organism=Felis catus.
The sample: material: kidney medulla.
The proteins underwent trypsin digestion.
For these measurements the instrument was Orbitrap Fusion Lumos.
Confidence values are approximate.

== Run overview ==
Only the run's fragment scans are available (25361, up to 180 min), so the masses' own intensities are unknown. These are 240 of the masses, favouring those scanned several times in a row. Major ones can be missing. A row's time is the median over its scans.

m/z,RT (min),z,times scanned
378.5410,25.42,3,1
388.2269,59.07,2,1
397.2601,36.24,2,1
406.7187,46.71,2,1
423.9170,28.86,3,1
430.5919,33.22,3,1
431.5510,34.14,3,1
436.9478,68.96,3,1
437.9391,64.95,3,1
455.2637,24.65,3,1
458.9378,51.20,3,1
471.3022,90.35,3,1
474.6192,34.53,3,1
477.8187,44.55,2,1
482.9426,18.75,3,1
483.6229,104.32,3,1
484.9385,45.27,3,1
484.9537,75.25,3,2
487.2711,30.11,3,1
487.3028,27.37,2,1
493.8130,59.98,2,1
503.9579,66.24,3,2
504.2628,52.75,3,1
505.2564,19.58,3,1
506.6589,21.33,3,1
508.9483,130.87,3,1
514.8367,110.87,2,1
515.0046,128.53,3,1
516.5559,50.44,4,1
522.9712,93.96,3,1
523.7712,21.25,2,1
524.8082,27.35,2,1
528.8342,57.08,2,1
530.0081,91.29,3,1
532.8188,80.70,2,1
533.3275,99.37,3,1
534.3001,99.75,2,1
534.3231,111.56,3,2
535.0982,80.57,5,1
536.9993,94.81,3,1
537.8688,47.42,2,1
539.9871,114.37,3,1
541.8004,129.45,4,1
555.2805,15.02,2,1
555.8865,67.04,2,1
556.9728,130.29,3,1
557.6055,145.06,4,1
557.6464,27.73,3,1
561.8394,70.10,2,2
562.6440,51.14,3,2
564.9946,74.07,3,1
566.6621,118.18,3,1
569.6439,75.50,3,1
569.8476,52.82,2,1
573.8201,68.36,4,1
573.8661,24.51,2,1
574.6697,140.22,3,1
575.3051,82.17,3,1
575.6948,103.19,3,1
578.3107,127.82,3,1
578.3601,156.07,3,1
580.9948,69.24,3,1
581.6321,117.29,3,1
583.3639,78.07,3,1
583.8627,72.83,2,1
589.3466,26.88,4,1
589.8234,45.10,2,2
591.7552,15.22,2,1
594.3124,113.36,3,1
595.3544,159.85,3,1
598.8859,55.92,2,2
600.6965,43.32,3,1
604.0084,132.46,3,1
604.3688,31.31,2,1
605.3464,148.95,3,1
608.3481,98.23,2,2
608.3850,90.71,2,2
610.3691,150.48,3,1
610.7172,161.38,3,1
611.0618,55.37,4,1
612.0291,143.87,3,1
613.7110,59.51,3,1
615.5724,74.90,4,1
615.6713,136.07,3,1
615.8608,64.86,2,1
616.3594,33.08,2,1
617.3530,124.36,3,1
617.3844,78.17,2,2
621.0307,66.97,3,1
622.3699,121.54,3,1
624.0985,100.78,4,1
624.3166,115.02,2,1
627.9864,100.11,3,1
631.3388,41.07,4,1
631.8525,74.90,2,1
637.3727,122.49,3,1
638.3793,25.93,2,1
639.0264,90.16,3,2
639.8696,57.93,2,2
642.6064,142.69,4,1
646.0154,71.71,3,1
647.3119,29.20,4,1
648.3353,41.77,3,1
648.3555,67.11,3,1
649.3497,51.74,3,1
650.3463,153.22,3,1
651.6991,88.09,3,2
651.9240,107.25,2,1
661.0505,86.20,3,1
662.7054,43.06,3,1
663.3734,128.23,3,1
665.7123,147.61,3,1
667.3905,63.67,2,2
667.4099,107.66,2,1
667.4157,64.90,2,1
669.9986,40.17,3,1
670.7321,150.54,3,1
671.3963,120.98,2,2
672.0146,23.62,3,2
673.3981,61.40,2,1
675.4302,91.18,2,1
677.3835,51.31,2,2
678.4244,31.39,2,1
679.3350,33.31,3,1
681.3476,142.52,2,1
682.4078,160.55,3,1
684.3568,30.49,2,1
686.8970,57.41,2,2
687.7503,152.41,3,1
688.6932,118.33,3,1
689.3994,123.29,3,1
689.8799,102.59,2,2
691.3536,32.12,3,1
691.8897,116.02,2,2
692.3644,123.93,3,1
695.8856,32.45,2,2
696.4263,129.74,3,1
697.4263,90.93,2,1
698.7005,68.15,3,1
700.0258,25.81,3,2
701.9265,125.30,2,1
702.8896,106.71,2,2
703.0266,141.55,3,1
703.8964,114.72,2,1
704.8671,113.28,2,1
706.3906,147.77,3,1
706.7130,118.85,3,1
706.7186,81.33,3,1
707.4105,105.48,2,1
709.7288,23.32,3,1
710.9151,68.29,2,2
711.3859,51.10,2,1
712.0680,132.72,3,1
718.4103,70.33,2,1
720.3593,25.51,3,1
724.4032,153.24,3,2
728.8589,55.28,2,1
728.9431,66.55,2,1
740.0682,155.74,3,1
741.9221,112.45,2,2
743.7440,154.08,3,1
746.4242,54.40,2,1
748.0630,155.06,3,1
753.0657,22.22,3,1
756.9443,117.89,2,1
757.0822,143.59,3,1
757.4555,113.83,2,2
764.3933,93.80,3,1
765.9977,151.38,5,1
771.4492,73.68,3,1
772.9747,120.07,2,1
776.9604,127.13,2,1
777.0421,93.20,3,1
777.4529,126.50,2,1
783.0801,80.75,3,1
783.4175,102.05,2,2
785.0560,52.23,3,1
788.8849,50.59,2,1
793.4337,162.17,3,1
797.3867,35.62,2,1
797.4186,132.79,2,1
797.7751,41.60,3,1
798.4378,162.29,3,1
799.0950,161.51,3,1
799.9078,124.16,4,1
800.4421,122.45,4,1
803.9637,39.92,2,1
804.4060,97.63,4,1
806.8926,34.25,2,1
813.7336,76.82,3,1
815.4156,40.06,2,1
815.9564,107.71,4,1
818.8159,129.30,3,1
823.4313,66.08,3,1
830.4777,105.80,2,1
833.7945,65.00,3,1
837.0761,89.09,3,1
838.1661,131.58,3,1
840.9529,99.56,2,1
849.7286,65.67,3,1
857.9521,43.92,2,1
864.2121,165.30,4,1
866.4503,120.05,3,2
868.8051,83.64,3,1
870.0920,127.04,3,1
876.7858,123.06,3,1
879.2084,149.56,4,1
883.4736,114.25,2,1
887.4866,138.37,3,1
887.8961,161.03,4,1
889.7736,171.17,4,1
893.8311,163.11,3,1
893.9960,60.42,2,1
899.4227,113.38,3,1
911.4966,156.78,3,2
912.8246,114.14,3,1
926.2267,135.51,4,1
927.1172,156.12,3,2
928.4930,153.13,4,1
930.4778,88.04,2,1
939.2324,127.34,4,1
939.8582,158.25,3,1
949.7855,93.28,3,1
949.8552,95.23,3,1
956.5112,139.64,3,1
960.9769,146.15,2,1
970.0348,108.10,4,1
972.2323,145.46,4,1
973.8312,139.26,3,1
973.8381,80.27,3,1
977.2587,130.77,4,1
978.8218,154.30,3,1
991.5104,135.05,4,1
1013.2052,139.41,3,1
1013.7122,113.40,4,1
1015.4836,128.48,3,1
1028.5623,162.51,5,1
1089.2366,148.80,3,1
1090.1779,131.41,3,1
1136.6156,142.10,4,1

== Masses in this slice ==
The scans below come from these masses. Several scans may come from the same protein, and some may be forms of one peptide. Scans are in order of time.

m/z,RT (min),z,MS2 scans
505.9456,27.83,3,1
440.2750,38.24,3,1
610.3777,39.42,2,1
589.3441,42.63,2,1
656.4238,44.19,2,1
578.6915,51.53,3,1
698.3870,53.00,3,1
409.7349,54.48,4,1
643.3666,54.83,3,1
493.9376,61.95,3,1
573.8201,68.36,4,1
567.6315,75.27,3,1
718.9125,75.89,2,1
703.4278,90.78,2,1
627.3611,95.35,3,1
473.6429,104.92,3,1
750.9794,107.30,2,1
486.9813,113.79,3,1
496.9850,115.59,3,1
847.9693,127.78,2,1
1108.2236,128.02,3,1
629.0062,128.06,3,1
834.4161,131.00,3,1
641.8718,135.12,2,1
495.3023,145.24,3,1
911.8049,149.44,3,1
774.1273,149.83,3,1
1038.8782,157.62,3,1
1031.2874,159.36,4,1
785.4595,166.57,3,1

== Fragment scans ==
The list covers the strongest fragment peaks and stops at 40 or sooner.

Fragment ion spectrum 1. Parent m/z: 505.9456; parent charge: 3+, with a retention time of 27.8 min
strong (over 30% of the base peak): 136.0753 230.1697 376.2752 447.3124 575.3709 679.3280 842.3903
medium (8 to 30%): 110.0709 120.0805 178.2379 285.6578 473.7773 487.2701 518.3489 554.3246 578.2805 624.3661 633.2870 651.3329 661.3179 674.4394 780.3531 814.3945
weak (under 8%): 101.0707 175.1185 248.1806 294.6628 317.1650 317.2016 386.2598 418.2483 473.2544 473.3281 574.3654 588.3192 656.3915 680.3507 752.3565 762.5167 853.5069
Annotation: y1 +K[TMT6plex] at 376.2752 | y2 +A at 447.3124 | y3 +A at 518.3489 | y4 +G at 575.3709 | y5 +V at 674.4394 | b1 +[TMT6plex]-S at 317.2016 | b2 +T at 418.2483 | b3 +C[Carbamidomethyl] at 578.2805 | b4 +T at 679.3280 | b5 +Y at 842.3903 | b4-H2O at 661.3179 | a4 at 651.3329 | a5 at 814.3945 | immonium Y at 136.0753 | tag ion at 230.1697
Putative IDs:
* [TMT6plex]-STC[Carbamidomethyl]TYVGAAK[TMT6plex]: confident, 99%
Protein: GMP reductase (GMPR, A0ABI7Z306)

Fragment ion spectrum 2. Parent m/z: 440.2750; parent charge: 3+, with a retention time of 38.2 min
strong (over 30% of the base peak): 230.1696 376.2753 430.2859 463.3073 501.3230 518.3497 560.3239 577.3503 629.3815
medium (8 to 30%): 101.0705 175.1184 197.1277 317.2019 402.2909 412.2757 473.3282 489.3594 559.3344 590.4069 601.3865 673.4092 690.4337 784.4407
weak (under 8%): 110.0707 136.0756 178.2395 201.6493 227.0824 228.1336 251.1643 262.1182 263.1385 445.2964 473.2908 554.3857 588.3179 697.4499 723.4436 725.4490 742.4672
Annotation: y1 +K[TMT6plex] at 376.2753 | y2 +S at 463.3073 | y3 +N at 577.3503 | y4 +L at 690.4337 | b1 +[TMT6plex]-S at 317.2019 | b2 +I at 430.2859 | b3 +A at 501.3230 | b4 +Q at 629.3815 | b5 +L at 742.4672 | y2-H2O at 445.2964 | y3-H2O at 559.3344 | y3-NH3 at 560.3239 | y4-NH3 at 673.4092 | b2-H2O at 412.2757 | a2 at 402.2909 | a3 at 473.3282 | a4 at 601.3865 | LN internal at 228.1336 | immonium Q at 101.0705 | tag ion at 230.1696
Putative IDs:
* [TMT6plex]-SIAQLNSK[TMT6plex]: confident, 99%
Protein: Neprilysin (MME, A0ABI7WS94)

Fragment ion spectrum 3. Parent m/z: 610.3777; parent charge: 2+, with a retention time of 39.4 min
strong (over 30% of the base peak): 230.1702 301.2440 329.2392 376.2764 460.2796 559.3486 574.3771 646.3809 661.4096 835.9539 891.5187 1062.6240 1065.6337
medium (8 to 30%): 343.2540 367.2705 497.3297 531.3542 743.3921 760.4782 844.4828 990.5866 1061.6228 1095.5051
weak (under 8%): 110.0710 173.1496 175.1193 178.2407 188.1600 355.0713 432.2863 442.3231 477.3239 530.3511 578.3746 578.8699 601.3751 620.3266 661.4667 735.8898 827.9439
Annotation: y1 +K[TMT6plex] at 376.2764 | y2 +T at 477.3239 | y3 +P at 574.3771 | y4 +S at 661.4096 | y5 +V at 760.4782 | y6 +M at 891.5187 | b1 +[TMT6plex]-V at 329.2392 | b2 +M at 460.2796 | b3 +V at 559.3486 | b4 +S at 646.3809 | b6 +PT at 844.4828 | a1 at 301.2440 | a2 at 432.2863 | a3 at 531.3542 | p-H2O++ at 601.3751 | tag ion at 230.1702
Putative IDs:
* [TMT6plex]-VMVSPTK[TMT6plex]: confident, 99%
Protein: Nucleolin (NCL, A0ABI7ZIZ4)

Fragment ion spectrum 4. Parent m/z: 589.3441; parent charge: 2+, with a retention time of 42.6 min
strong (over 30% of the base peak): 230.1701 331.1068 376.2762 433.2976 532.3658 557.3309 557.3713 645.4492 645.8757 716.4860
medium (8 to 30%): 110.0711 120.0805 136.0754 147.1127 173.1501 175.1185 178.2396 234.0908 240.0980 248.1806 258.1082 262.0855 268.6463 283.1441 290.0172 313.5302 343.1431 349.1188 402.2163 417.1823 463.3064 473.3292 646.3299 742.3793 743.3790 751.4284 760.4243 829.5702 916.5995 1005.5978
Annotation: y1 +K[TMT6plex] at 376.2762 | y2 +G at 433.2976 | y3 +V at 532.3658 | y4 +L at 645.4492 | y5 +A at 716.4860 | y6 +I at 829.5702 | y7 +S at 916.5995 | b2 +TC[Carbamidomethyl] at 262.0855 | b3 +S at 349.1188 | b3-H2O at 331.1068 | a2 at 234.0908 | tag ion at 230.1701
Putative IDs:
* TC[Carbamidomethyl]SIALVGK[TMT6plex]: confident, 99%
Protein: CTP synthase (CTPS2, A0ABI7W2S4)

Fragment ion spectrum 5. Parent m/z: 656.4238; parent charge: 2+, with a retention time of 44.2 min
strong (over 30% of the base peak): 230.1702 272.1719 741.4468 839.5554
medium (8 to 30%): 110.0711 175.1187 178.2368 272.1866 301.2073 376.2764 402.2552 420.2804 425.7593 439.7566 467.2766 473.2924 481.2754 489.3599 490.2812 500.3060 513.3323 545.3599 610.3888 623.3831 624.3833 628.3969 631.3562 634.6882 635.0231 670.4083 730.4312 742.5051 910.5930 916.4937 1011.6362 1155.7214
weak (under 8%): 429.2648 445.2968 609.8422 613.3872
Annotation: y1 +K[TMT6plex] at 376.2764 | y2 +L at 489.3599 | y5 +PGV at 742.5051 | y6 +P at 839.5554 | y6++ at 420.2804 | y7 +A at 910.5930 | y8 +T at 1011.6362 | b1 +[TMT6plex]-A at 301.2073 | b2 +T at 402.2552 | b3 +A at 473.2924 | a3 at 445.2968 | tag ion at 230.1702
Putative IDs:
* [TMT6plex]-ATAPPGVLK[TMT6plex]: confident, 99%
Protein: Ras interacting protein 1 (RASIP1, A0ABI8API5)
Another precursor seems to contribute: [TMT6plex]-AAQIGAHTLSGAC[Carbamidomethyl]LDPR, 3+, precursor 656.35. Ions: y1 at 175.1187 | y2 at 272.1719 | b3 at 500.3060 | b4 at 613.3872 | b5 at 670.4083 | b6 at 741.4468

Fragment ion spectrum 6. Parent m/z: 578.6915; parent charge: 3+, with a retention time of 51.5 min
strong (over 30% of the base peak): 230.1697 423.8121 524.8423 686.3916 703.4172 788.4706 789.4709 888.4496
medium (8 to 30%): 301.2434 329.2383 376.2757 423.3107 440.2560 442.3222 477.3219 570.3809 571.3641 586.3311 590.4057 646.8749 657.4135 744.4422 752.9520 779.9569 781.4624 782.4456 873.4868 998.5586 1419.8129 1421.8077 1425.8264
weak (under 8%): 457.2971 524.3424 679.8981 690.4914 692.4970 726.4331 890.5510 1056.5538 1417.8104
Annotation: y1 +K[TMT6plex] at 376.2757 | y3++ +LK[TMT6plex] at 423.8121 | y5++ +SD at 524.8423 | y7++ +ED at 646.8749 | y8++ +L at 703.4172 | b1 +[TMT6plex]-V at 329.2383 | b2 +L at 442.3222 | b3 +E at 571.3641 | b4 +D at 686.3916 | b6 +SD at 888.4496 | b8++ +LK[TMT6plex] at 679.8981 | a1 at 301.2434 | tag ion at 230.1697
Putative IDs:
* [TMT6plex]-VLEDSDLK[TMT6plex]K[TMT6plex]: confident, 99%
Protein: 78 kDa glucose-regulated protein (HSPA5, A0ABI7ZXH2)

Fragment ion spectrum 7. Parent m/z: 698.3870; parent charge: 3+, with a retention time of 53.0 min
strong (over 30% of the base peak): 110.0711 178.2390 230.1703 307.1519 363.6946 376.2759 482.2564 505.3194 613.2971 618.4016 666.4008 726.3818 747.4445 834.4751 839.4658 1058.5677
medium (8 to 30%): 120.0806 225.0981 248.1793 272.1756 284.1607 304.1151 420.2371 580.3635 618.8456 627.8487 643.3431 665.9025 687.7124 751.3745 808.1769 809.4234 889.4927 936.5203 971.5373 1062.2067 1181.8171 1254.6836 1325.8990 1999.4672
Annotation: y1 +K[TMT6plex] at 376.2759 | y2 +E at 505.3194 | y3 +L at 618.4016 | y4 +E at 747.4445 | y5 +S at 834.4751 | y6 +H at 971.5373 | y7 +S at 1058.5677 | y9 +PV at 1254.6836 | y9++ at 627.8487 | b2 +[TMT6plex]-DH at 482.2564 | b3 +M at 613.2971 | b3++ at 307.1519 | b4 +L at 726.3818 | b4++ at 363.6946 | b5 +I at 839.4658 | b5++ at 420.2371 | b6 +P at 936.5203 | y9-H2O++ at 618.8456 | SH internal at 225.0981 | PVS internal at 284.1607 | immonium H at 110.0711 | tag ion at 230.1703
Putative IDs:
* [TMT6plex]-DHMLIPVSHSELEK[TMT6plex]: confident, 99%
Protein: Dimethylargininase (DDAH1, A0ABI7YPM5)

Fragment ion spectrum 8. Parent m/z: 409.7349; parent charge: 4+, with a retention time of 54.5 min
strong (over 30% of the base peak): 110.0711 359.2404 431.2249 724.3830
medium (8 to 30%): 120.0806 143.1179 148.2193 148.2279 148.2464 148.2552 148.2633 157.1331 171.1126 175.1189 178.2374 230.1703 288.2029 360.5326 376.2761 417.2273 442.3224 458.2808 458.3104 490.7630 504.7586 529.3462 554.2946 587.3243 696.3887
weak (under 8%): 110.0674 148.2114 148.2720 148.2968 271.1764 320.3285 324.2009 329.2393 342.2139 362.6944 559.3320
Annotation: y1 +R at 175.1189 | y2 +L at 288.2029 | y3 +A at 359.2404 | y4 +V at 458.3104 | y5 +A at 529.3462 | b2 +[TMT6plex]-ID at 458.2808 | b3 +E at 587.3243 | b4 +H at 724.3830 | b4++ at 362.6944 | b5++ +H at 431.2249 | b6++ +F at 504.7586 | b7++ +V at 554.2946 | y2-NH3 at 271.1764 | y3-NH3 at 342.2139 | a3 at 559.3320 | a4 at 696.3887 | VA-CO internal at 143.1179 | VA internal at 171.1126 | immonium H at 110.0711 | immonium F at 120.0806 | tag ion at 230.1703
Putative IDs:
* [TMT6plex]-IDEHHFVAVALR: confident, 99%
Protein: L-aminoadipate-semialdehyde dehydrogenase-phosphopantetheinyl transferase (AASDHPPT, A0ABI7XSC1)

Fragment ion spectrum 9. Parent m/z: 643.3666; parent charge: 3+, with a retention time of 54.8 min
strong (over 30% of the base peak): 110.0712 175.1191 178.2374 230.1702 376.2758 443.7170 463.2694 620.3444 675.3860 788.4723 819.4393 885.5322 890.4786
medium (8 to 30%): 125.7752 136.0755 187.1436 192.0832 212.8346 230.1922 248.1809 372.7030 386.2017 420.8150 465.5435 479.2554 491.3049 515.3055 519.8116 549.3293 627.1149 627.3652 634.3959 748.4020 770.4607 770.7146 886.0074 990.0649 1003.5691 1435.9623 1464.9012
Annotation: y1 +K[TMT6plex] at 376.2758 | y2 +D at 491.3049 | y3 +E at 620.3444 | y4 +Q at 748.4020 | y5 +A at 819.4393 | y6 +A at 890.4786 | y7 +L at 1003.5691 | y9++ +LH at 627.3652 | b5 at 675.3860 | b6 +L at 788.4723 | b7++ +H at 463.2694 | b8++ +L at 519.8116 | b6-H2O at 770.4607 | immonium H at 110.0712 | tag ion at 230.1702
Putative IDs:
* [TMT6plex]-SGLTSLHLAAQEDK[TMT6plex]: confident, 99%
Protein: Ankyrin 2 (ANK2, A0ABI7YAW4)

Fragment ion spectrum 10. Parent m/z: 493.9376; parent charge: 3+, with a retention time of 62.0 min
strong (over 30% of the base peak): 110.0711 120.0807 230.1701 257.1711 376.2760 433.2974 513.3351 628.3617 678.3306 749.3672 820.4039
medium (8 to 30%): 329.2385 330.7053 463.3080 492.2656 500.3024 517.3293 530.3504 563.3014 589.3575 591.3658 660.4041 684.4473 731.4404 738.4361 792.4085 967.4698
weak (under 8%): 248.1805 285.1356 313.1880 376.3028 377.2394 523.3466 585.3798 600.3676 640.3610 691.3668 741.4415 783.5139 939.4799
Annotation: y1 +K[TMT6plex] at 376.2760 | y2 +H at 513.3351 | y2++ at 257.1711 | y3 +F at 660.4041 | y3++ at 330.7053 | y4 +A at 731.4404 | b1 +[TMT6plex]-F at 377.2394 | b2 +D at 492.2656 | b3 +A at 563.3014 | b4 +D at 678.3306 | b5 +A at 749.3672 | b6 +A at 820.4039 | b7 +F at 967.4698 | a6 at 792.4085 | a7 at 939.4799 | FH internal at 285.1356 | immonium H at 110.0711 | immonium F at 120.0807 | tag ion at 230.1701
Putative IDs:
* [TMT6plex]-FDADAAFHK[TMT6plex]: confident, 99%
Protein: Ankyrin 2 (ANK2, A0ABI7YAW4)

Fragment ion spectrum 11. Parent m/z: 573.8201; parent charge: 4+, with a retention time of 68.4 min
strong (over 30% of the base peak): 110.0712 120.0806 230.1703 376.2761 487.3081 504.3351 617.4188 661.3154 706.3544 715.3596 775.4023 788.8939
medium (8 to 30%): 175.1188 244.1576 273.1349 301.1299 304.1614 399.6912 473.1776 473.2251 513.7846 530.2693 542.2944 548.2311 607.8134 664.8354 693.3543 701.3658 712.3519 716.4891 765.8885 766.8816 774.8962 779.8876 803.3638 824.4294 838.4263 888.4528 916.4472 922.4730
Annotation: y1 +K[TMT6plex] at 376.2761 | y2 +Q at 504.3351 | y3 +I at 617.4188 | y4 +V at 716.4891 | b2 +HY at 301.1299 | b4 +GD at 473.1776 | b7++ +K[TMT6plex]PV at 513.7846 | b8++ +G at 542.2944 | b9++ +M at 607.8134 | b11++ +GG at 664.8354 | b12++ +T at 715.3596 | b13++ +F at 788.8939 | b14++ +V at 838.4263 | y2-NH3 at 487.3081 | y2-NH3++ at 244.1576 | b12-H2O++ at 706.3544 | b13-H2O++ at 779.8876 | a2 at 273.1349 | immonium H at 110.0712 | immonium F at 120.0806 | tag ion at 230.1703
Putative IDs:
* HYGDK[TMT6plex]PVGMGGTFVIQK[TMT6plex]: confident, 99%
Protein: Chromosome 11 open reading frame 54 (CD1H11orf54, A0ABI7XIT2)

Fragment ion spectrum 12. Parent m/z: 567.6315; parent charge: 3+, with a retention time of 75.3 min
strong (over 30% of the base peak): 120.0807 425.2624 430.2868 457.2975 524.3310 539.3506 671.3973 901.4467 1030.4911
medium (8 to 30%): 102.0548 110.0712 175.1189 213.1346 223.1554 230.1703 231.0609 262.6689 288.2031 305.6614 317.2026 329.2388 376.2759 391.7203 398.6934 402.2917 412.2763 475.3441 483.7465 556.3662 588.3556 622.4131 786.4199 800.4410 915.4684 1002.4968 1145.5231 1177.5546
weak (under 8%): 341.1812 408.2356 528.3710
Annotation: y1 +R at 175.1189 | y2 +I at 288.2031 | y3 +H at 425.2624 | y3++ at 213.1346 | y4 +V at 524.3310 | y4++ at 262.6689 | y6 +EF at 800.4410 | y7 +D at 915.4684 | y9 +DD at 1145.5231 | b1 +[TMT6plex]-V at 329.2388 | b2 +Q at 457.2975 | b3 +V at 556.3662 | b4 +D at 671.3973 | b5 +D at 786.4199 | b6 +D at 901.4467 | b7 +E at 1030.4911 | b8 +F at 1177.5546 | y3-NH3 at 408.2356 | y6-H2O++ at 391.7203 | a3 at 528.3710 | a7 at 1002.4968 | DD internal at 231.0609 | immonium E at 102.0548 | immonium H at 110.0712 | immonium F at 120.0807 | tag ion at 230.1703
Putative IDs:
* [TMT6plex]-VQVDDDEFVHIR: confident, 99%
Protein: Cystatin domain-containing protein (CSTB, A0ABI7XP06)

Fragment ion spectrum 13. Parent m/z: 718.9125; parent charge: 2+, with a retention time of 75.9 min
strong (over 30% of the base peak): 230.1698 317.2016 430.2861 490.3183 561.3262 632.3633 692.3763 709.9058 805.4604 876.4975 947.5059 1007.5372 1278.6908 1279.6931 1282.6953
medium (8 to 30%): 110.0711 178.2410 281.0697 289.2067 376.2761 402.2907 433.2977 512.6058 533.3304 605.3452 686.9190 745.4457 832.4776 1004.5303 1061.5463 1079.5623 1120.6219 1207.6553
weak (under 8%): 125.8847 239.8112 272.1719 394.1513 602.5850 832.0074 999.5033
Annotation: y1 +K[TMT6plex] at 376.2761 | y2 +G at 433.2977 | y3 +G at 490.3183 | y4 +D at 605.3452 | y5 +S at 692.3763 | y6 +L at 805.4604 | y7 +A at 876.4975 | y8 +M at 1007.5372 | y9 +I at 1120.6219 | b1 +[TMT6plex]-S at 317.2016 | b2 +I at 430.2861 | b3 +M at 561.3262 | b4 +A at 632.3633 | b5 +L at 745.4457 | b6 +S at 832.4776 | b7 +D at 947.5059 | b8 +G at 1004.5303 | b9 +G at 1061.5463 | a1 at 289.2067 | a2 at 402.2907 | a3 at 533.3304 | p-H2O++ at 709.9058 | tag ion at 230.1698
Putative IDs:
* [TMT6plex]-SIMALSDGGK[TMT6plex]: confident, 99%
Protein: Calbindin (CALB1, A0ABI7YN78)

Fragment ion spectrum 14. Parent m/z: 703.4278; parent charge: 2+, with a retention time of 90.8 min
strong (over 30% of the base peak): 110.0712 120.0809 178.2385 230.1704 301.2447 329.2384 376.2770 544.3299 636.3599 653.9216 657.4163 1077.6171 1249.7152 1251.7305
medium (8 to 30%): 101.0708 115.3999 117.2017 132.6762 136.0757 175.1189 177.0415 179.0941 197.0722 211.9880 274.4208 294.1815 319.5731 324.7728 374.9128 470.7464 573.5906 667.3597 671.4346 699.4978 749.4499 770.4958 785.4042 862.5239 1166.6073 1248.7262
Annotation: y1 +K[TMT6plex] at 376.2770 | y3 +ME at 636.3599 | y4 +I at 749.4499 | y5 +I at 862.5239 | y7 +SQ at 1077.6171 | b1 +[TMT6plex]-V at 329.2384 | b3 +SQ at 544.3299 | b4 +I at 657.4163 | b5 +I at 770.4958 | a1 at 301.2447 | immonium Q at 101.0708 | tag ion at 230.1704
Putative IDs:
* [TMT6plex]-VSQIIMEK[TMT6plex]: confident, 99%
Protein: PC4 and SFRS1-interacting protein (PSIP1, Q66T72)

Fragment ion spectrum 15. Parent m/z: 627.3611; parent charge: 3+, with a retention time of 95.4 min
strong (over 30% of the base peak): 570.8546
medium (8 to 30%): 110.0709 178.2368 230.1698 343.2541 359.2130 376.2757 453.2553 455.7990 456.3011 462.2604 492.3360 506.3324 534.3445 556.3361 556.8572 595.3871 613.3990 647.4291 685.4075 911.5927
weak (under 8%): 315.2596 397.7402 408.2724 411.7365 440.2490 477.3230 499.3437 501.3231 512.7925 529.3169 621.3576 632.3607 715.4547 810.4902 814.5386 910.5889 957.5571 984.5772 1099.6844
Annotation: y1 +K[TMT6plex] at 376.2757 | y2 +T at 477.3230 | y3 +G at 534.3445 | y4 +L at 647.4291 | y5 +Y at 810.4902 | y6 +F at 957.5571 | b3 +[TMT6plex]-GIE at 529.3169 | b5 +VG at 685.4075 | b6++ +H at 411.7365 | b7++ +T at 462.2604 | b7-H2O++ at 453.2553 | a3 at 501.3231 | p-H2O+++ at 621.3576 | immonium H at 110.0709 | tag ion at 230.1698
Putative IDs:
* [TMT6plex]-GIEVGHTFYLGTK[TMT6plex]: confident, 98%
Protein: proline--tRNA ligase (PARS2, A0ABI7XYV7)

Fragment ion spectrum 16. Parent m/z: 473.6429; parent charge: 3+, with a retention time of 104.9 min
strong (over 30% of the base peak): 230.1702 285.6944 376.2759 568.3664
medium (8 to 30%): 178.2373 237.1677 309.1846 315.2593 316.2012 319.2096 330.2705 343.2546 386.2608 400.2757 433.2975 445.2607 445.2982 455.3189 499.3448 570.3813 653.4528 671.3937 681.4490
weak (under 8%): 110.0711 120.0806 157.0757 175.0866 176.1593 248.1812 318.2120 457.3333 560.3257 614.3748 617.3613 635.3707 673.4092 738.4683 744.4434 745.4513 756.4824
Annotation: y1 +K[TMT6plex] at 376.2759 | y2++ +P at 237.1677 | y3 +P at 570.3813 | y3++ at 285.6944 | y5 +PA at 738.4683 | b1 +[TMT6plex]-I at 343.2546 | b3 +PQ at 568.3664 | b4 +L at 681.4490 | y2-H2O at 455.3189 | a1 at 315.2593 | a4 at 653.4528 | tag ion at 230.1702
Putative IDs:
* [TMT6plex]-IPQLPAPPK[TMT6plex]: confident, 99%
Protein: MICOS complex subunit MIC13 (A0ABI7ZTI4)

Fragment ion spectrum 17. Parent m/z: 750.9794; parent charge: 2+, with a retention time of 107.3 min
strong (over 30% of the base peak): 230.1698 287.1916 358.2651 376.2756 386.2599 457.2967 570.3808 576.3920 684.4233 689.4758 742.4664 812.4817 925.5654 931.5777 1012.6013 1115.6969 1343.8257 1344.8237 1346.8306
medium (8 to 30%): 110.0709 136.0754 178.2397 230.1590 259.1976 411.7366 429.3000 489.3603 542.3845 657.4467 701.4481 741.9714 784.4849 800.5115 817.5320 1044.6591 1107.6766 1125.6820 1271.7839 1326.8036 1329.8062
Annotation: y1 +K[TMT6plex] at 376.2756 | y2 +L at 489.3603 | y3 +S at 576.3920 | y4 +L at 689.4758 | y5 +Q at 817.5320 | y6 +N at 931.5777 | y7 +L at 1044.6591 | y8 +A at 1115.6969 | b1 +[TMT6plex]-G at 287.1916 | b2 +V at 386.2599 | b3 +A at 457.2967 | b4 +L at 570.3808 | b5 +N at 684.4233 | b6 +Q at 812.4817 | b7 +L at 925.5654 | b8 +S at 1012.6013 | b9 +L at 1125.6820 | y5-NH3 at 800.5115 | b9-H2O at 1107.6766 | a1 at 259.1976 | a2 at 358.2651 | a3 at 429.3000 | a4 at 542.3845 | a6 at 784.4849 | p-H2O++ at 741.9714 | p-NH3++ at 742.4664 | tag ion at 230.1698
Putative IDs:
* [TMT6plex]-GVALNQLSLK[TMT6plex]: confident, 99%
Protein: Argininosuccinate lyase (ASL, A0ABI7XXS6)

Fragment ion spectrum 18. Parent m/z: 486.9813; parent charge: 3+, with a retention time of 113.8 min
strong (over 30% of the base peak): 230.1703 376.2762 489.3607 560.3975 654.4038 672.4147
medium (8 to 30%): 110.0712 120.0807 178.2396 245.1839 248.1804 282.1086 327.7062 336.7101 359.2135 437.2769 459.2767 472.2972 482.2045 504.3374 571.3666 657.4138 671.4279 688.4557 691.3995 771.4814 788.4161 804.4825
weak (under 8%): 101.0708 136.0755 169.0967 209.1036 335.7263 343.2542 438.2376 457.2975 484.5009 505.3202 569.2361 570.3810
Annotation: y1 +K[TMT6plex] at 376.2762 | y2 +L at 489.3607 | y2++ at 245.1839 | y3 +A at 560.3975 | y4 +Q at 688.4557 | b1 +[TMT6plex]-L at 343.2542 | b2 +E at 472.2972 | b3 +V at 571.3666 | b4 +T at 672.4147 | b5 +V at 771.4814 | y4-NH3 at 671.4279 | b4-H2O at 654.4038 | immonium Q at 101.0708 | tag ion at 230.1703
Putative IDs:
* [TMT6plex]-LEVTVQALK[TMT6plex]: confident, 99%
Protein: Myosin heavy chain 14 (MYH14, A0ABI8A7B1)

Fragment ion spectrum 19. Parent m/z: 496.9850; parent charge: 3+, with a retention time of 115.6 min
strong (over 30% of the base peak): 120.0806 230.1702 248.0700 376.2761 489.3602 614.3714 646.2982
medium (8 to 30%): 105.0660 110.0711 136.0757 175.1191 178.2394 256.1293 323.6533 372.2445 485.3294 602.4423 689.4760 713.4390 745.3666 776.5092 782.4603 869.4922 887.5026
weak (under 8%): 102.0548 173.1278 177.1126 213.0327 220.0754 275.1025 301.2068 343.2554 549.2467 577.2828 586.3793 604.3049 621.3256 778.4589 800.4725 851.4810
Annotation: y1 +K[TMT6plex] at 376.2761 | y2 +I at 489.3602 | y3 +I at 602.4423 | y4 +S at 689.4760 | y5 +S at 776.5092 | b1 +[TMT6plex]-A at 301.2068 | b2 +A at 372.2445 | b3 +L at 485.3294 | b4 +E at 614.3714 | b5 +V at 713.4390 | b6 +S at 800.4725 | b7 +S at 887.5026 | b6-H2O at 782.4603 | b7-H2O at 869.4922 | a4 at 586.3793 | immonium E at 102.0548 | tag ion at 230.1702
Putative IDs:
* [TMT6plex]-AALEVSSIIK[TMT6plex]: confident, 99%
Protein: ADP-ribosylation factor GTPase-activating protein 3 (ARFGAP3, A0ABI7Y6S8)

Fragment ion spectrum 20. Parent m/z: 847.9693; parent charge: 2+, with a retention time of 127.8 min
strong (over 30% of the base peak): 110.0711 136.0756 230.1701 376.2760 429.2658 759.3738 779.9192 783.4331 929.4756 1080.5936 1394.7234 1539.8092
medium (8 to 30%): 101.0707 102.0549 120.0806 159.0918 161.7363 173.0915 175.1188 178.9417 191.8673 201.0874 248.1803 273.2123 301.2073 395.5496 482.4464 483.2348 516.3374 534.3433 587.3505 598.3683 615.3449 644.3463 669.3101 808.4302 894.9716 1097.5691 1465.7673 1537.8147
Annotation: y1 +R at 175.1188 | y5 at 598.3683 | y9 at 1080.5936 | y11 +QW at 1394.7234 | b1 +[TMT6plex]-A at 301.2073 | b2 +Q at 429.2658 | b3 +W at 615.3449 | b5 +PA at 783.4331 | b7 +WQ at 1097.5691 | a1 at 273.2123 | a3 at 587.3505 | QWPA internal at 483.2348 | immonium Q at 101.0707 | immonium W at 159.0918 | tag ion at 230.1701
Putative IDs:
* [TMT6plex]-AQWPAWQPLNVR: confident, 99%
Protein: Spondin-1 (SPON1, A0ABI7XIF1)

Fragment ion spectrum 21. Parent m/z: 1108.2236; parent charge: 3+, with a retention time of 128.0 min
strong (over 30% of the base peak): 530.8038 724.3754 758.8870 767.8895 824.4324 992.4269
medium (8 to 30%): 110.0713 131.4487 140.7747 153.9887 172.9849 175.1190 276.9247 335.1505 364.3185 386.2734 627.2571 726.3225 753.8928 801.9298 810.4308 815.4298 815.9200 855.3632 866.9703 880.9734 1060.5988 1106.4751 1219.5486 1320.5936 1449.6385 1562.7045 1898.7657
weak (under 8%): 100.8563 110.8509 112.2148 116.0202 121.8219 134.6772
Annotation: y1 +R at 175.1190 | y2 +C[Carbamidomethyl] at 335.1505 | y4 +YE at 627.2571 | y5 +V at 726.3225 | y6 +E at 855.3632 | y7 +H at 992.4269 | y8 +N at 1106.4751 | y9 +L at 1219.5486 | y10 +T at 1320.5936 | y11 +E at 1449.6385 | b1 +[TMT6plex]-R at 386.2734 | b7 at 1060.5988 | b7++ at 530.8038 | b11++ at 724.3754 | b12++ +S at 767.8895 | b13++ +I at 824.4324 | b14++ +I at 880.9734 | b12-H2O++ at 758.8870 | b13-H2O++ at 815.4298 | b13-NH3++ at 815.9200 | immonium H at 110.0713
Putative IDs:
* [TMT6plex]-RPVTYVDQSGDSIIIETLNHEVYEC[Carbamidomethyl]R: confident, 99%
Protein: Amine oxidase (MAOA, A0ABI7VU70)

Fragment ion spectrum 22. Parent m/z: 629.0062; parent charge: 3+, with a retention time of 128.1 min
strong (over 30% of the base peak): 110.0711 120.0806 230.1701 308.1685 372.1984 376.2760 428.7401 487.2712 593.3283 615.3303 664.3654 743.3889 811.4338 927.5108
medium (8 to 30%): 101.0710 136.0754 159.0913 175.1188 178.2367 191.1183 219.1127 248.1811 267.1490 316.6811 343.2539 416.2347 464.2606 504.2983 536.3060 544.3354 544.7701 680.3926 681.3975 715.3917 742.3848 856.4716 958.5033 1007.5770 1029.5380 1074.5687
Annotation: y1 +K[TMT6plex] at 376.2760 | y2 +C[Carbamidomethyl] at 536.3060 | y3 +G at 593.3283 | y4 +A at 664.3654 | y5 +F at 811.4338 | y6 +F at 958.5033 | y7 +A at 1029.5380 | b2 +[TMT6plex]-DA at 416.2347 | b3 +A at 487.2712 | b4 +Q at 615.3303 | b5 +Q at 743.3889 | b6 +I at 856.4716 | b7 +A at 927.5108 | b8 +F at 1074.5687 | a5 at 715.3917 | AF-CO internal at 191.1183 | AF internal at 219.1127 | immonium Q at 101.0710 | immonium F at 120.0806 | tag ion at 230.1701
Putative IDs:
* [TMT6plex]-DAAQQIAFFAGC[Carbamidomethyl]K[TMT6plex]: confident, 99%
Protein: Carboxylic ester hydrolase (CES-K1, Q766D7)

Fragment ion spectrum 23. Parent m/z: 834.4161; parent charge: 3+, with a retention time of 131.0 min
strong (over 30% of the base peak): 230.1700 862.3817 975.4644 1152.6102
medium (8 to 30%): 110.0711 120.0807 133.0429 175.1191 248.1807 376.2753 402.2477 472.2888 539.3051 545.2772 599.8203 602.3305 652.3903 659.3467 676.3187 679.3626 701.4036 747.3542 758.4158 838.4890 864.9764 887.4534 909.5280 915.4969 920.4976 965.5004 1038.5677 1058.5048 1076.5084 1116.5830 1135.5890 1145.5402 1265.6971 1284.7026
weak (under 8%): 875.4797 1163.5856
Annotation: y1 +R at 175.1191 | y3 +NL at 402.2477 | y4 +H at 539.3051 | y5 +L at 652.3903 | y7 +SV at 838.4890 | y8 +A at 909.5280 | y9 +E at 1038.5677 | y10 +N at 1152.6102 | y11 +L at 1265.6971 | b3 +[TMT6plex]-AED at 545.2772 | b4 +M at 676.3187 | b5 +A at 747.3542 | b6 +D at 862.3817 | b7 +L at 975.4644 | b8 +T at 1076.5084 | y10-NH3 at 1135.5890 | b8-H2O at 1058.5048 | immonium H at 110.0711 | immonium C(cam) at 133.0429 | tag ion at 230.1700
Putative IDs:
* [TMT6plex]-AEDMADLTC[Carbamidomethyl]LNEASVLHNLR: confident, 99%
Protein: Myosin heavy chain 14 (MYH14, A0ABI8A7B1)

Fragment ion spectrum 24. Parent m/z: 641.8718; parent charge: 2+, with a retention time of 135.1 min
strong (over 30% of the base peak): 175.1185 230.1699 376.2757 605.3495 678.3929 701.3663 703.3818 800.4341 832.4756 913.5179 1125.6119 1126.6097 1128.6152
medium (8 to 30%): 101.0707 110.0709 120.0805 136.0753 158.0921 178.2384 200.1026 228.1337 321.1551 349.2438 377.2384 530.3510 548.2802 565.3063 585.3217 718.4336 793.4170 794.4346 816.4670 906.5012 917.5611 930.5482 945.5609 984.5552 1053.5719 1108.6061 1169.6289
Annotation: y1 +R at 175.1185 | y4 +NLY at 565.3063 | y5 +I at 678.3929 | y6 +D at 793.4170 | y7 +L at 906.5012 | b1 +[TMT6plex]-F at 377.2384 | b3 +LD at 605.3495 | b4 +I at 718.4336 | b5 +N at 832.4756 | b6 +L at 945.5609 | y1-NH3 at 158.0921 | y2-NH3 at 321.1551 | y4-NH3 at 548.2802 | a1 at 349.2438 | a6 at 917.5611 | IN internal at 228.1337 | immonium F at 120.0805 | immonium Y at 136.0753 | tag ion at 230.1699
Putative IDs:
* [TMT6plex]-FLDINLYR: confident, 99%
Protein: CTP synthase (CTPS2, A0ABI7W2S4)

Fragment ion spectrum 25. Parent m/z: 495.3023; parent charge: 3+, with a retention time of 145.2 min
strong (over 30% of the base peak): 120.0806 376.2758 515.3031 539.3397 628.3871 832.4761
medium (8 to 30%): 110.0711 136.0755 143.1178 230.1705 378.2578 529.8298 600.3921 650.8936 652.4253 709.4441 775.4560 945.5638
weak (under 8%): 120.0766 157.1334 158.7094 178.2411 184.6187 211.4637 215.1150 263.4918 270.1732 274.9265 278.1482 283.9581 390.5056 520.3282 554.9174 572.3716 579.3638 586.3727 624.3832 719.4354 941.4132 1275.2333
Annotation: y1 +K[TMT6plex] at 376.2758 | y2 +Y at 539.3397 | y2++ at 270.1732 | y3 +L at 652.4253 | y4 +G at 709.4441 | b3 +[TMT6plex]-DLG at 515.3031 | b4 +L at 628.3871 | b5 +F at 775.4560 | b6 +G at 832.4761 | b7 +L at 945.5638 | a4 at 600.3921 | immonium F at 120.0806 | immonium Y at 136.0755 | tag ion at 230.1705
Putative IDs:
* [TMT6plex]-DLGLFGLYK[TMT6plex]: confident, 99%
Protein: EF-hand domain-containing protein (SLC25A12, A0ABI7Z8B5)

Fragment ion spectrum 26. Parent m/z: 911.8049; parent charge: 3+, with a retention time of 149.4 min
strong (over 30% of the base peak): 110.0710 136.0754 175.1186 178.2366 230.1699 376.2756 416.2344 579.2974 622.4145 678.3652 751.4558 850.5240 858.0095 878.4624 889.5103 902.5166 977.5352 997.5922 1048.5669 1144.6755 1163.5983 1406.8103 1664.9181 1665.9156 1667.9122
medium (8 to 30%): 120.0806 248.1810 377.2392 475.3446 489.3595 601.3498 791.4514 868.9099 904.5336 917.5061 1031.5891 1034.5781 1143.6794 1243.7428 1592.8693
Annotation: y1 +K[TMT6plex] at 376.2756 | y2 +V at 475.3446 | y3 +F at 622.4145 | y4 +E at 751.4558 | y5 +V at 850.5240 | y6 +F at 997.5922 | b1 +[TMT6plex]-F at 377.2392 | b5 at 878.4624 | b6 +V at 977.5352 | b7 +A at 1048.5669 | b8 +N[Deamidated] at 1163.5983 | b13++ at 868.9099 | immonium H at 110.0710 | immonium F at 120.0806 | immonium Y at 136.0754 | tag ion at 230.1699
Putative IDs:
* [TMT6plex]-FIC[Carbamidomethyl]LDVAN[Deamidated]GYSEHFVEFVK[TMT6plex]: confident, 98%
Protein: GMP reductase (GMPR, A0ABI7Z306)

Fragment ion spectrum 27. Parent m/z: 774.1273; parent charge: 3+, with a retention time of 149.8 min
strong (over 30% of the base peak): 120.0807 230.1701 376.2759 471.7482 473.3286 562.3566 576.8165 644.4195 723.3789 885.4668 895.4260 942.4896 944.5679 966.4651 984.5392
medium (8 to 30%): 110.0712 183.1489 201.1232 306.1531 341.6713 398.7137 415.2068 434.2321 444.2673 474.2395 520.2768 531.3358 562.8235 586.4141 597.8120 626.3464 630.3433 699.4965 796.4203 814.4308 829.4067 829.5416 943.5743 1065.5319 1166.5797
Annotation: y1 +K[TMT6plex] at 376.2759 | y2 +P at 473.3286 | y3 +L at 586.4141 | y4 +L at 699.4965 | b2 +[TMT6plex]-EN[Deamidated] at 474.2395 | b3++ +H at 306.1531 | b4++ +A at 341.6713 | b5 +F at 829.4067 | b5++ at 415.2068 | b6 +L at 942.4896 | b6++ at 471.7482 | b7++ +P at 520.2768 | b8++ +I at 576.8165 | b9++ +V at 626.3464 | immonium H at 110.0712 | immonium F at 120.0807 | tag ion at 230.1701
Putative IDs:
* [TMT6plex]-EN[Deamidated]HAFLPIVVDGVLLPK[TMT6plex]: confident, 98%
Protein: Carboxylic ester hydrolase (CES-K1, Q766D7)

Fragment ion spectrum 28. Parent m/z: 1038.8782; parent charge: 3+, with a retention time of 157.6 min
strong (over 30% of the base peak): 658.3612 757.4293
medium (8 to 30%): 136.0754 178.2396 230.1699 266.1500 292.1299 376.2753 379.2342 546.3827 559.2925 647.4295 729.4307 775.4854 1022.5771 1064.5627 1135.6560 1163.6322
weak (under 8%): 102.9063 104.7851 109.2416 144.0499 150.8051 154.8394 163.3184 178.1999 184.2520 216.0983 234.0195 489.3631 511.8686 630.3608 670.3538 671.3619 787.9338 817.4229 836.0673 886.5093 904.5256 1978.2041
Annotation: y1 +K[TMT6plex] at 376.2753 | y2 +L at 489.3631 | y3 +G at 546.3827 | y4 +T at 647.4295 | y5 +Q at 775.4854 | y6 +E at 904.5256 | y7 +C[Carbamidomethyl] at 1064.5627 | y8 +V at 1163.6322 | b3 +[TMT6plex]-AEE at 559.2925 | b4 +V at 658.3612 | b5 +V at 757.4293 | b8 +PPA at 1022.5771 | b9 +L at 1135.6560 | a5 at 729.4307 | SQ internal at 216.0983 | PPA internal at 266.1500 | YQ internal at 292.1299 | PPAL internal at 379.2342 | PPALYQ internal at 670.3538 | immonium Y at 136.0754 | tag ion at 230.1699
Putative IDs:
* [TMT6plex]-AEEVVPPALYQFSQYVC[Carbamidomethyl]EQTGLK[TMT6plex]: confident, 99%
Protein: MICOS complex subunit MIC13 (A0ABI7ZTI4)

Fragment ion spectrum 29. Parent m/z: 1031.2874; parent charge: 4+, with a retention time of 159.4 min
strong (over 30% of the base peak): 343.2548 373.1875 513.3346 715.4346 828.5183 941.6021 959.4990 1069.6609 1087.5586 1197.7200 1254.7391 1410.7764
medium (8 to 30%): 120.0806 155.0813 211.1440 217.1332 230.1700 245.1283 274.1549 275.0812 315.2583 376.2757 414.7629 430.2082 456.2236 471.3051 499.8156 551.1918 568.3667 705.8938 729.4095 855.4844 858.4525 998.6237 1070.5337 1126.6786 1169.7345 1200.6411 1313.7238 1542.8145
Annotation: y1 +K[TMT6plex] at 376.2757 | y2 +H at 513.3346 | y4 +SE at 729.4095 | y5 +E at 858.4525 | y6 +T at 959.4990 | y7 +Q at 1087.5586 | y8 +I at 1200.6411 | y9 +I at 1313.7238 | y10 +P at 1410.7764 | y10++ at 705.8938 | b1 +[TMT6plex]-L at 343.2548 | b4 +PGA at 568.3667 | b5 +F at 715.4346 | b6 +I at 828.5183 | b7 +L at 941.6021 | b8 +G at 998.6237 | b9 +A at 1069.6609 | b10 +G at 1126.6786 | b11 +A at 1197.7200 | b12 +G at 1254.7391 | y7-NH3 at 1070.5337 | a1 at 315.2583 | PG internal at 155.0813 | PI internal at 211.1440 | PF-CO internal at 217.1332 | PF internal at 245.1283 | NC[Carbamidomethyl] internal at 275.0812 | PFQ internal at 373.1875 | GPFQ internal at 430.2082 | FNC[Carbamidomethyl]E internal at 551.1918 | immonium F at 120.0806 | tag ion at 230.1700
Putative IDs:
* [TMT6plex]-LPGAFILGAGAGPFQTVGFNC[Carbamidomethyl]EFMPIIQTESEHK[TMT6plex]: confident, 99%
Protein: Chromosome 11 open reading frame 54 (CD1H11orf54, A0ABI7XIT2)

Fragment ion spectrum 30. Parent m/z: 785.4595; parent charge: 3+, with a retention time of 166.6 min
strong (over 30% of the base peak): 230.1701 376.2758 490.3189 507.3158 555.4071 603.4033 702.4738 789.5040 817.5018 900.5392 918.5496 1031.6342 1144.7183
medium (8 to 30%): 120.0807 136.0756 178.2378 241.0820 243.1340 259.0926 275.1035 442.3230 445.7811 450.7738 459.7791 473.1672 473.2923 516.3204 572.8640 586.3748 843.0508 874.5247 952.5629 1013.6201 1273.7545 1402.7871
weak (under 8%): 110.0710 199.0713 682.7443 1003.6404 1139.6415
Annotation: y1 +K[TMT6plex] at 376.2758 | y2 +N at 490.3189 | y3 +L at 603.4033 | y5 +SV at 789.5040 | y6 +Y at 952.5629 | b2 +[TMT6plex]-IV at 442.3230 | b3 +L at 555.4071 | b4 +F at 702.4738 | b5 +D at 817.5018 | b6 +T at 918.5496 | b7 +L at 1031.6342 | b8 +L at 1144.7183 | b9 +E at 1273.7545 | y2-NH3 at 473.2923 | y3-NH3 at 586.3748 | b6-H2O at 900.5392 | b7-H2O at 1013.6201 | a7 at 1003.6404 | EE-H2O internal at 241.0820 | LE internal at 243.1340 | EE internal at 259.0926 | immonium F at 120.0807 | immonium Y at 136.0756 | tag ion at 230.1701
Putative IDs:
* [TMT6plex]-IVLFDTLLEEYSVLNK[TMT6plex]: confident, 99%
Protein: CAAX prenyl protease (ZMPSTE24, A0ABI8AC98)

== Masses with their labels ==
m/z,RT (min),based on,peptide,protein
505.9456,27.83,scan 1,[TMT6plex]-STC[Carbamidomethyl]TYVGAAK[TMT6plex],GMPR
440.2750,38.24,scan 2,[TMT6plex]-SIAQLNSK[TMT6plex],MME
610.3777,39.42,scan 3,[TMT6plex]-VMVSPTK[TMT6plex],NCL
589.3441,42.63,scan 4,TC[Carbamidomethyl]SIALVGK[TMT6plex],CTPS2
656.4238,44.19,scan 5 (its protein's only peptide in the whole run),[TMT6plex]-ATAPPGVLK[TMT6plex],RASIP1 (rests on one peptide)
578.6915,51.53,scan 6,[TMT6plex]-VLEDSDLK[TMT6plex]K[TMT6plex],HSPA5
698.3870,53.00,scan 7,[TMT6plex]-DHMLIPVSHSELEK[TMT6plex],DDAH1
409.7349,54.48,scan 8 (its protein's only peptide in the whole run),[TMT6plex]-IDEHHFVAVALR,AASDHPPT (rests on one peptide)
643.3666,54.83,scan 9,[TMT6plex]-SGLTSLHLAAQEDK[TMT6plex],ANK2
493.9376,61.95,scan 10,[TMT6plex]-FDADAAFHK[TMT6plex],ANK2
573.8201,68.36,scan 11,HYGDK[TMT6plex]PVGMGGTFVIQK[TMT6plex],CD1H11orf54
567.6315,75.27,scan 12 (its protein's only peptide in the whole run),[TMT6plex]-VQVDDDEFVHIR,CSTB (rests on one peptide)
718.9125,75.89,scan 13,[TMT6plex]-SIMALSDGGK[TMT6plex],CALB1
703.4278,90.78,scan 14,[TMT6plex]-VSQIIMEK[TMT6plex],PSIP1
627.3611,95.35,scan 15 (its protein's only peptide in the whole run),[TMT6plex]-GIEVGHTFYLGTK[TMT6plex],PARS2 (rests on one peptide)
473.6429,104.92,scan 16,[TMT6plex]-IPQLPAPPK[TMT6plex],MICOS complex subunit MIC13 (A0ABI7ZTI4)
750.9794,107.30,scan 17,[TMT6plex]-GVALNQLSLK[TMT6plex],ASL
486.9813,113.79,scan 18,[TMT6plex]-LEVTVQALK[TMT6plex],MYH14
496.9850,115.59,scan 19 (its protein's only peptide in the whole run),[TMT6plex]-AALEVSSIIK[TMT6plex],ARFGAP3 (rests on one peptide)
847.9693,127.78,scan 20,[TMT6plex]-AQWPAWQPLNVR,SPON1
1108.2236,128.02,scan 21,[TMT6plex]-RPVTYVDQSGDSIIIETLNHEVYEC[Carbamidomethyl]R,MAOA
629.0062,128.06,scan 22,[TMT6plex]-DAAQQIAFFAGC[Carbamidomethyl]K[TMT6plex],CES-K1
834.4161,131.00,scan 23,[TMT6plex]-AEDMADLTC[Carbamidomethyl]LNEASVLHNLR,MYH14
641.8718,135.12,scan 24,[TMT6plex]-FLDINLYR,CTPS2
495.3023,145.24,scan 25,[TMT6plex]-DLGLFGLYK[TMT6plex],SLC25A12
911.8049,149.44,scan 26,[TMT6plex]-FIC[Carbamidomethyl]LDVAN[Deamidated]GYSEHFVEFVK[TMT6plex],GMPR
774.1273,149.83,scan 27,[TMT6plex]-EN[Deamidated]HAFLPIVVDGVLLPK[TMT6plex],CES-K1
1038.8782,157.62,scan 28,[TMT6plex]-AEEVVPPALYQFSQYVC[Carbamidomethyl]EQTGLK[TMT6plex],MICOS complex subunit MIC13 (A0ABI7ZTI4)
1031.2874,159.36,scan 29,[TMT6plex]-LPGAFILGAGAGPFQTVGFNC[Carbamidomethyl]EFMPIIQTESEHK[TMT6plex],CD1H11orf54
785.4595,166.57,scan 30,[TMT6plex]-IVLFDTLLEEYSVLNK[TMT6plex],ZMPSTE24

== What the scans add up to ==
- Scans 1 and 26: 2 peptides of GMP reductase (GMPR, A0ABI7Z306). These scans cover residues 97-115 and 286-295 of its 317 residues.
- Scans 4 and 24: 2 peptides of CTP synthase (CTPS2, A0ABI7W2S4). These scans cover residues 123-130 and 344-352 of its 632 residues.
- Scans 9 and 10: 2 peptides of Ankyrin 2 (ANK2, A0ABI7YAW4). These scans cover residues 709-722 and 3840-3848 of its 4114 residues.
- Scans 11 and 29: 2 peptides of Chromosome 11 open reading frame 54 (CD1H11orf54, A0ABI7XIT2). These scans cover residues 72-105 and 178-194 of its 298 residues.
- Scans 16 and 28: 2 peptides of MICOS complex subunit MIC13 (A0ABI7ZTI4). These scans cover residues 236-267 of its 310 residues.
- Scans 18 and 23: 2 peptides of Myosin heavy chain 14 (MYH14, A0ABI8A7B1). These scans cover residues 108-127 and 1533-1541 of its 1949 residues.
- Scans 22 and 27: 2 peptides of Carboxylic ester hydrolase (CES-K1, Q766D7). These scans cover residues 263-275 and 314-330 of its 566 residues.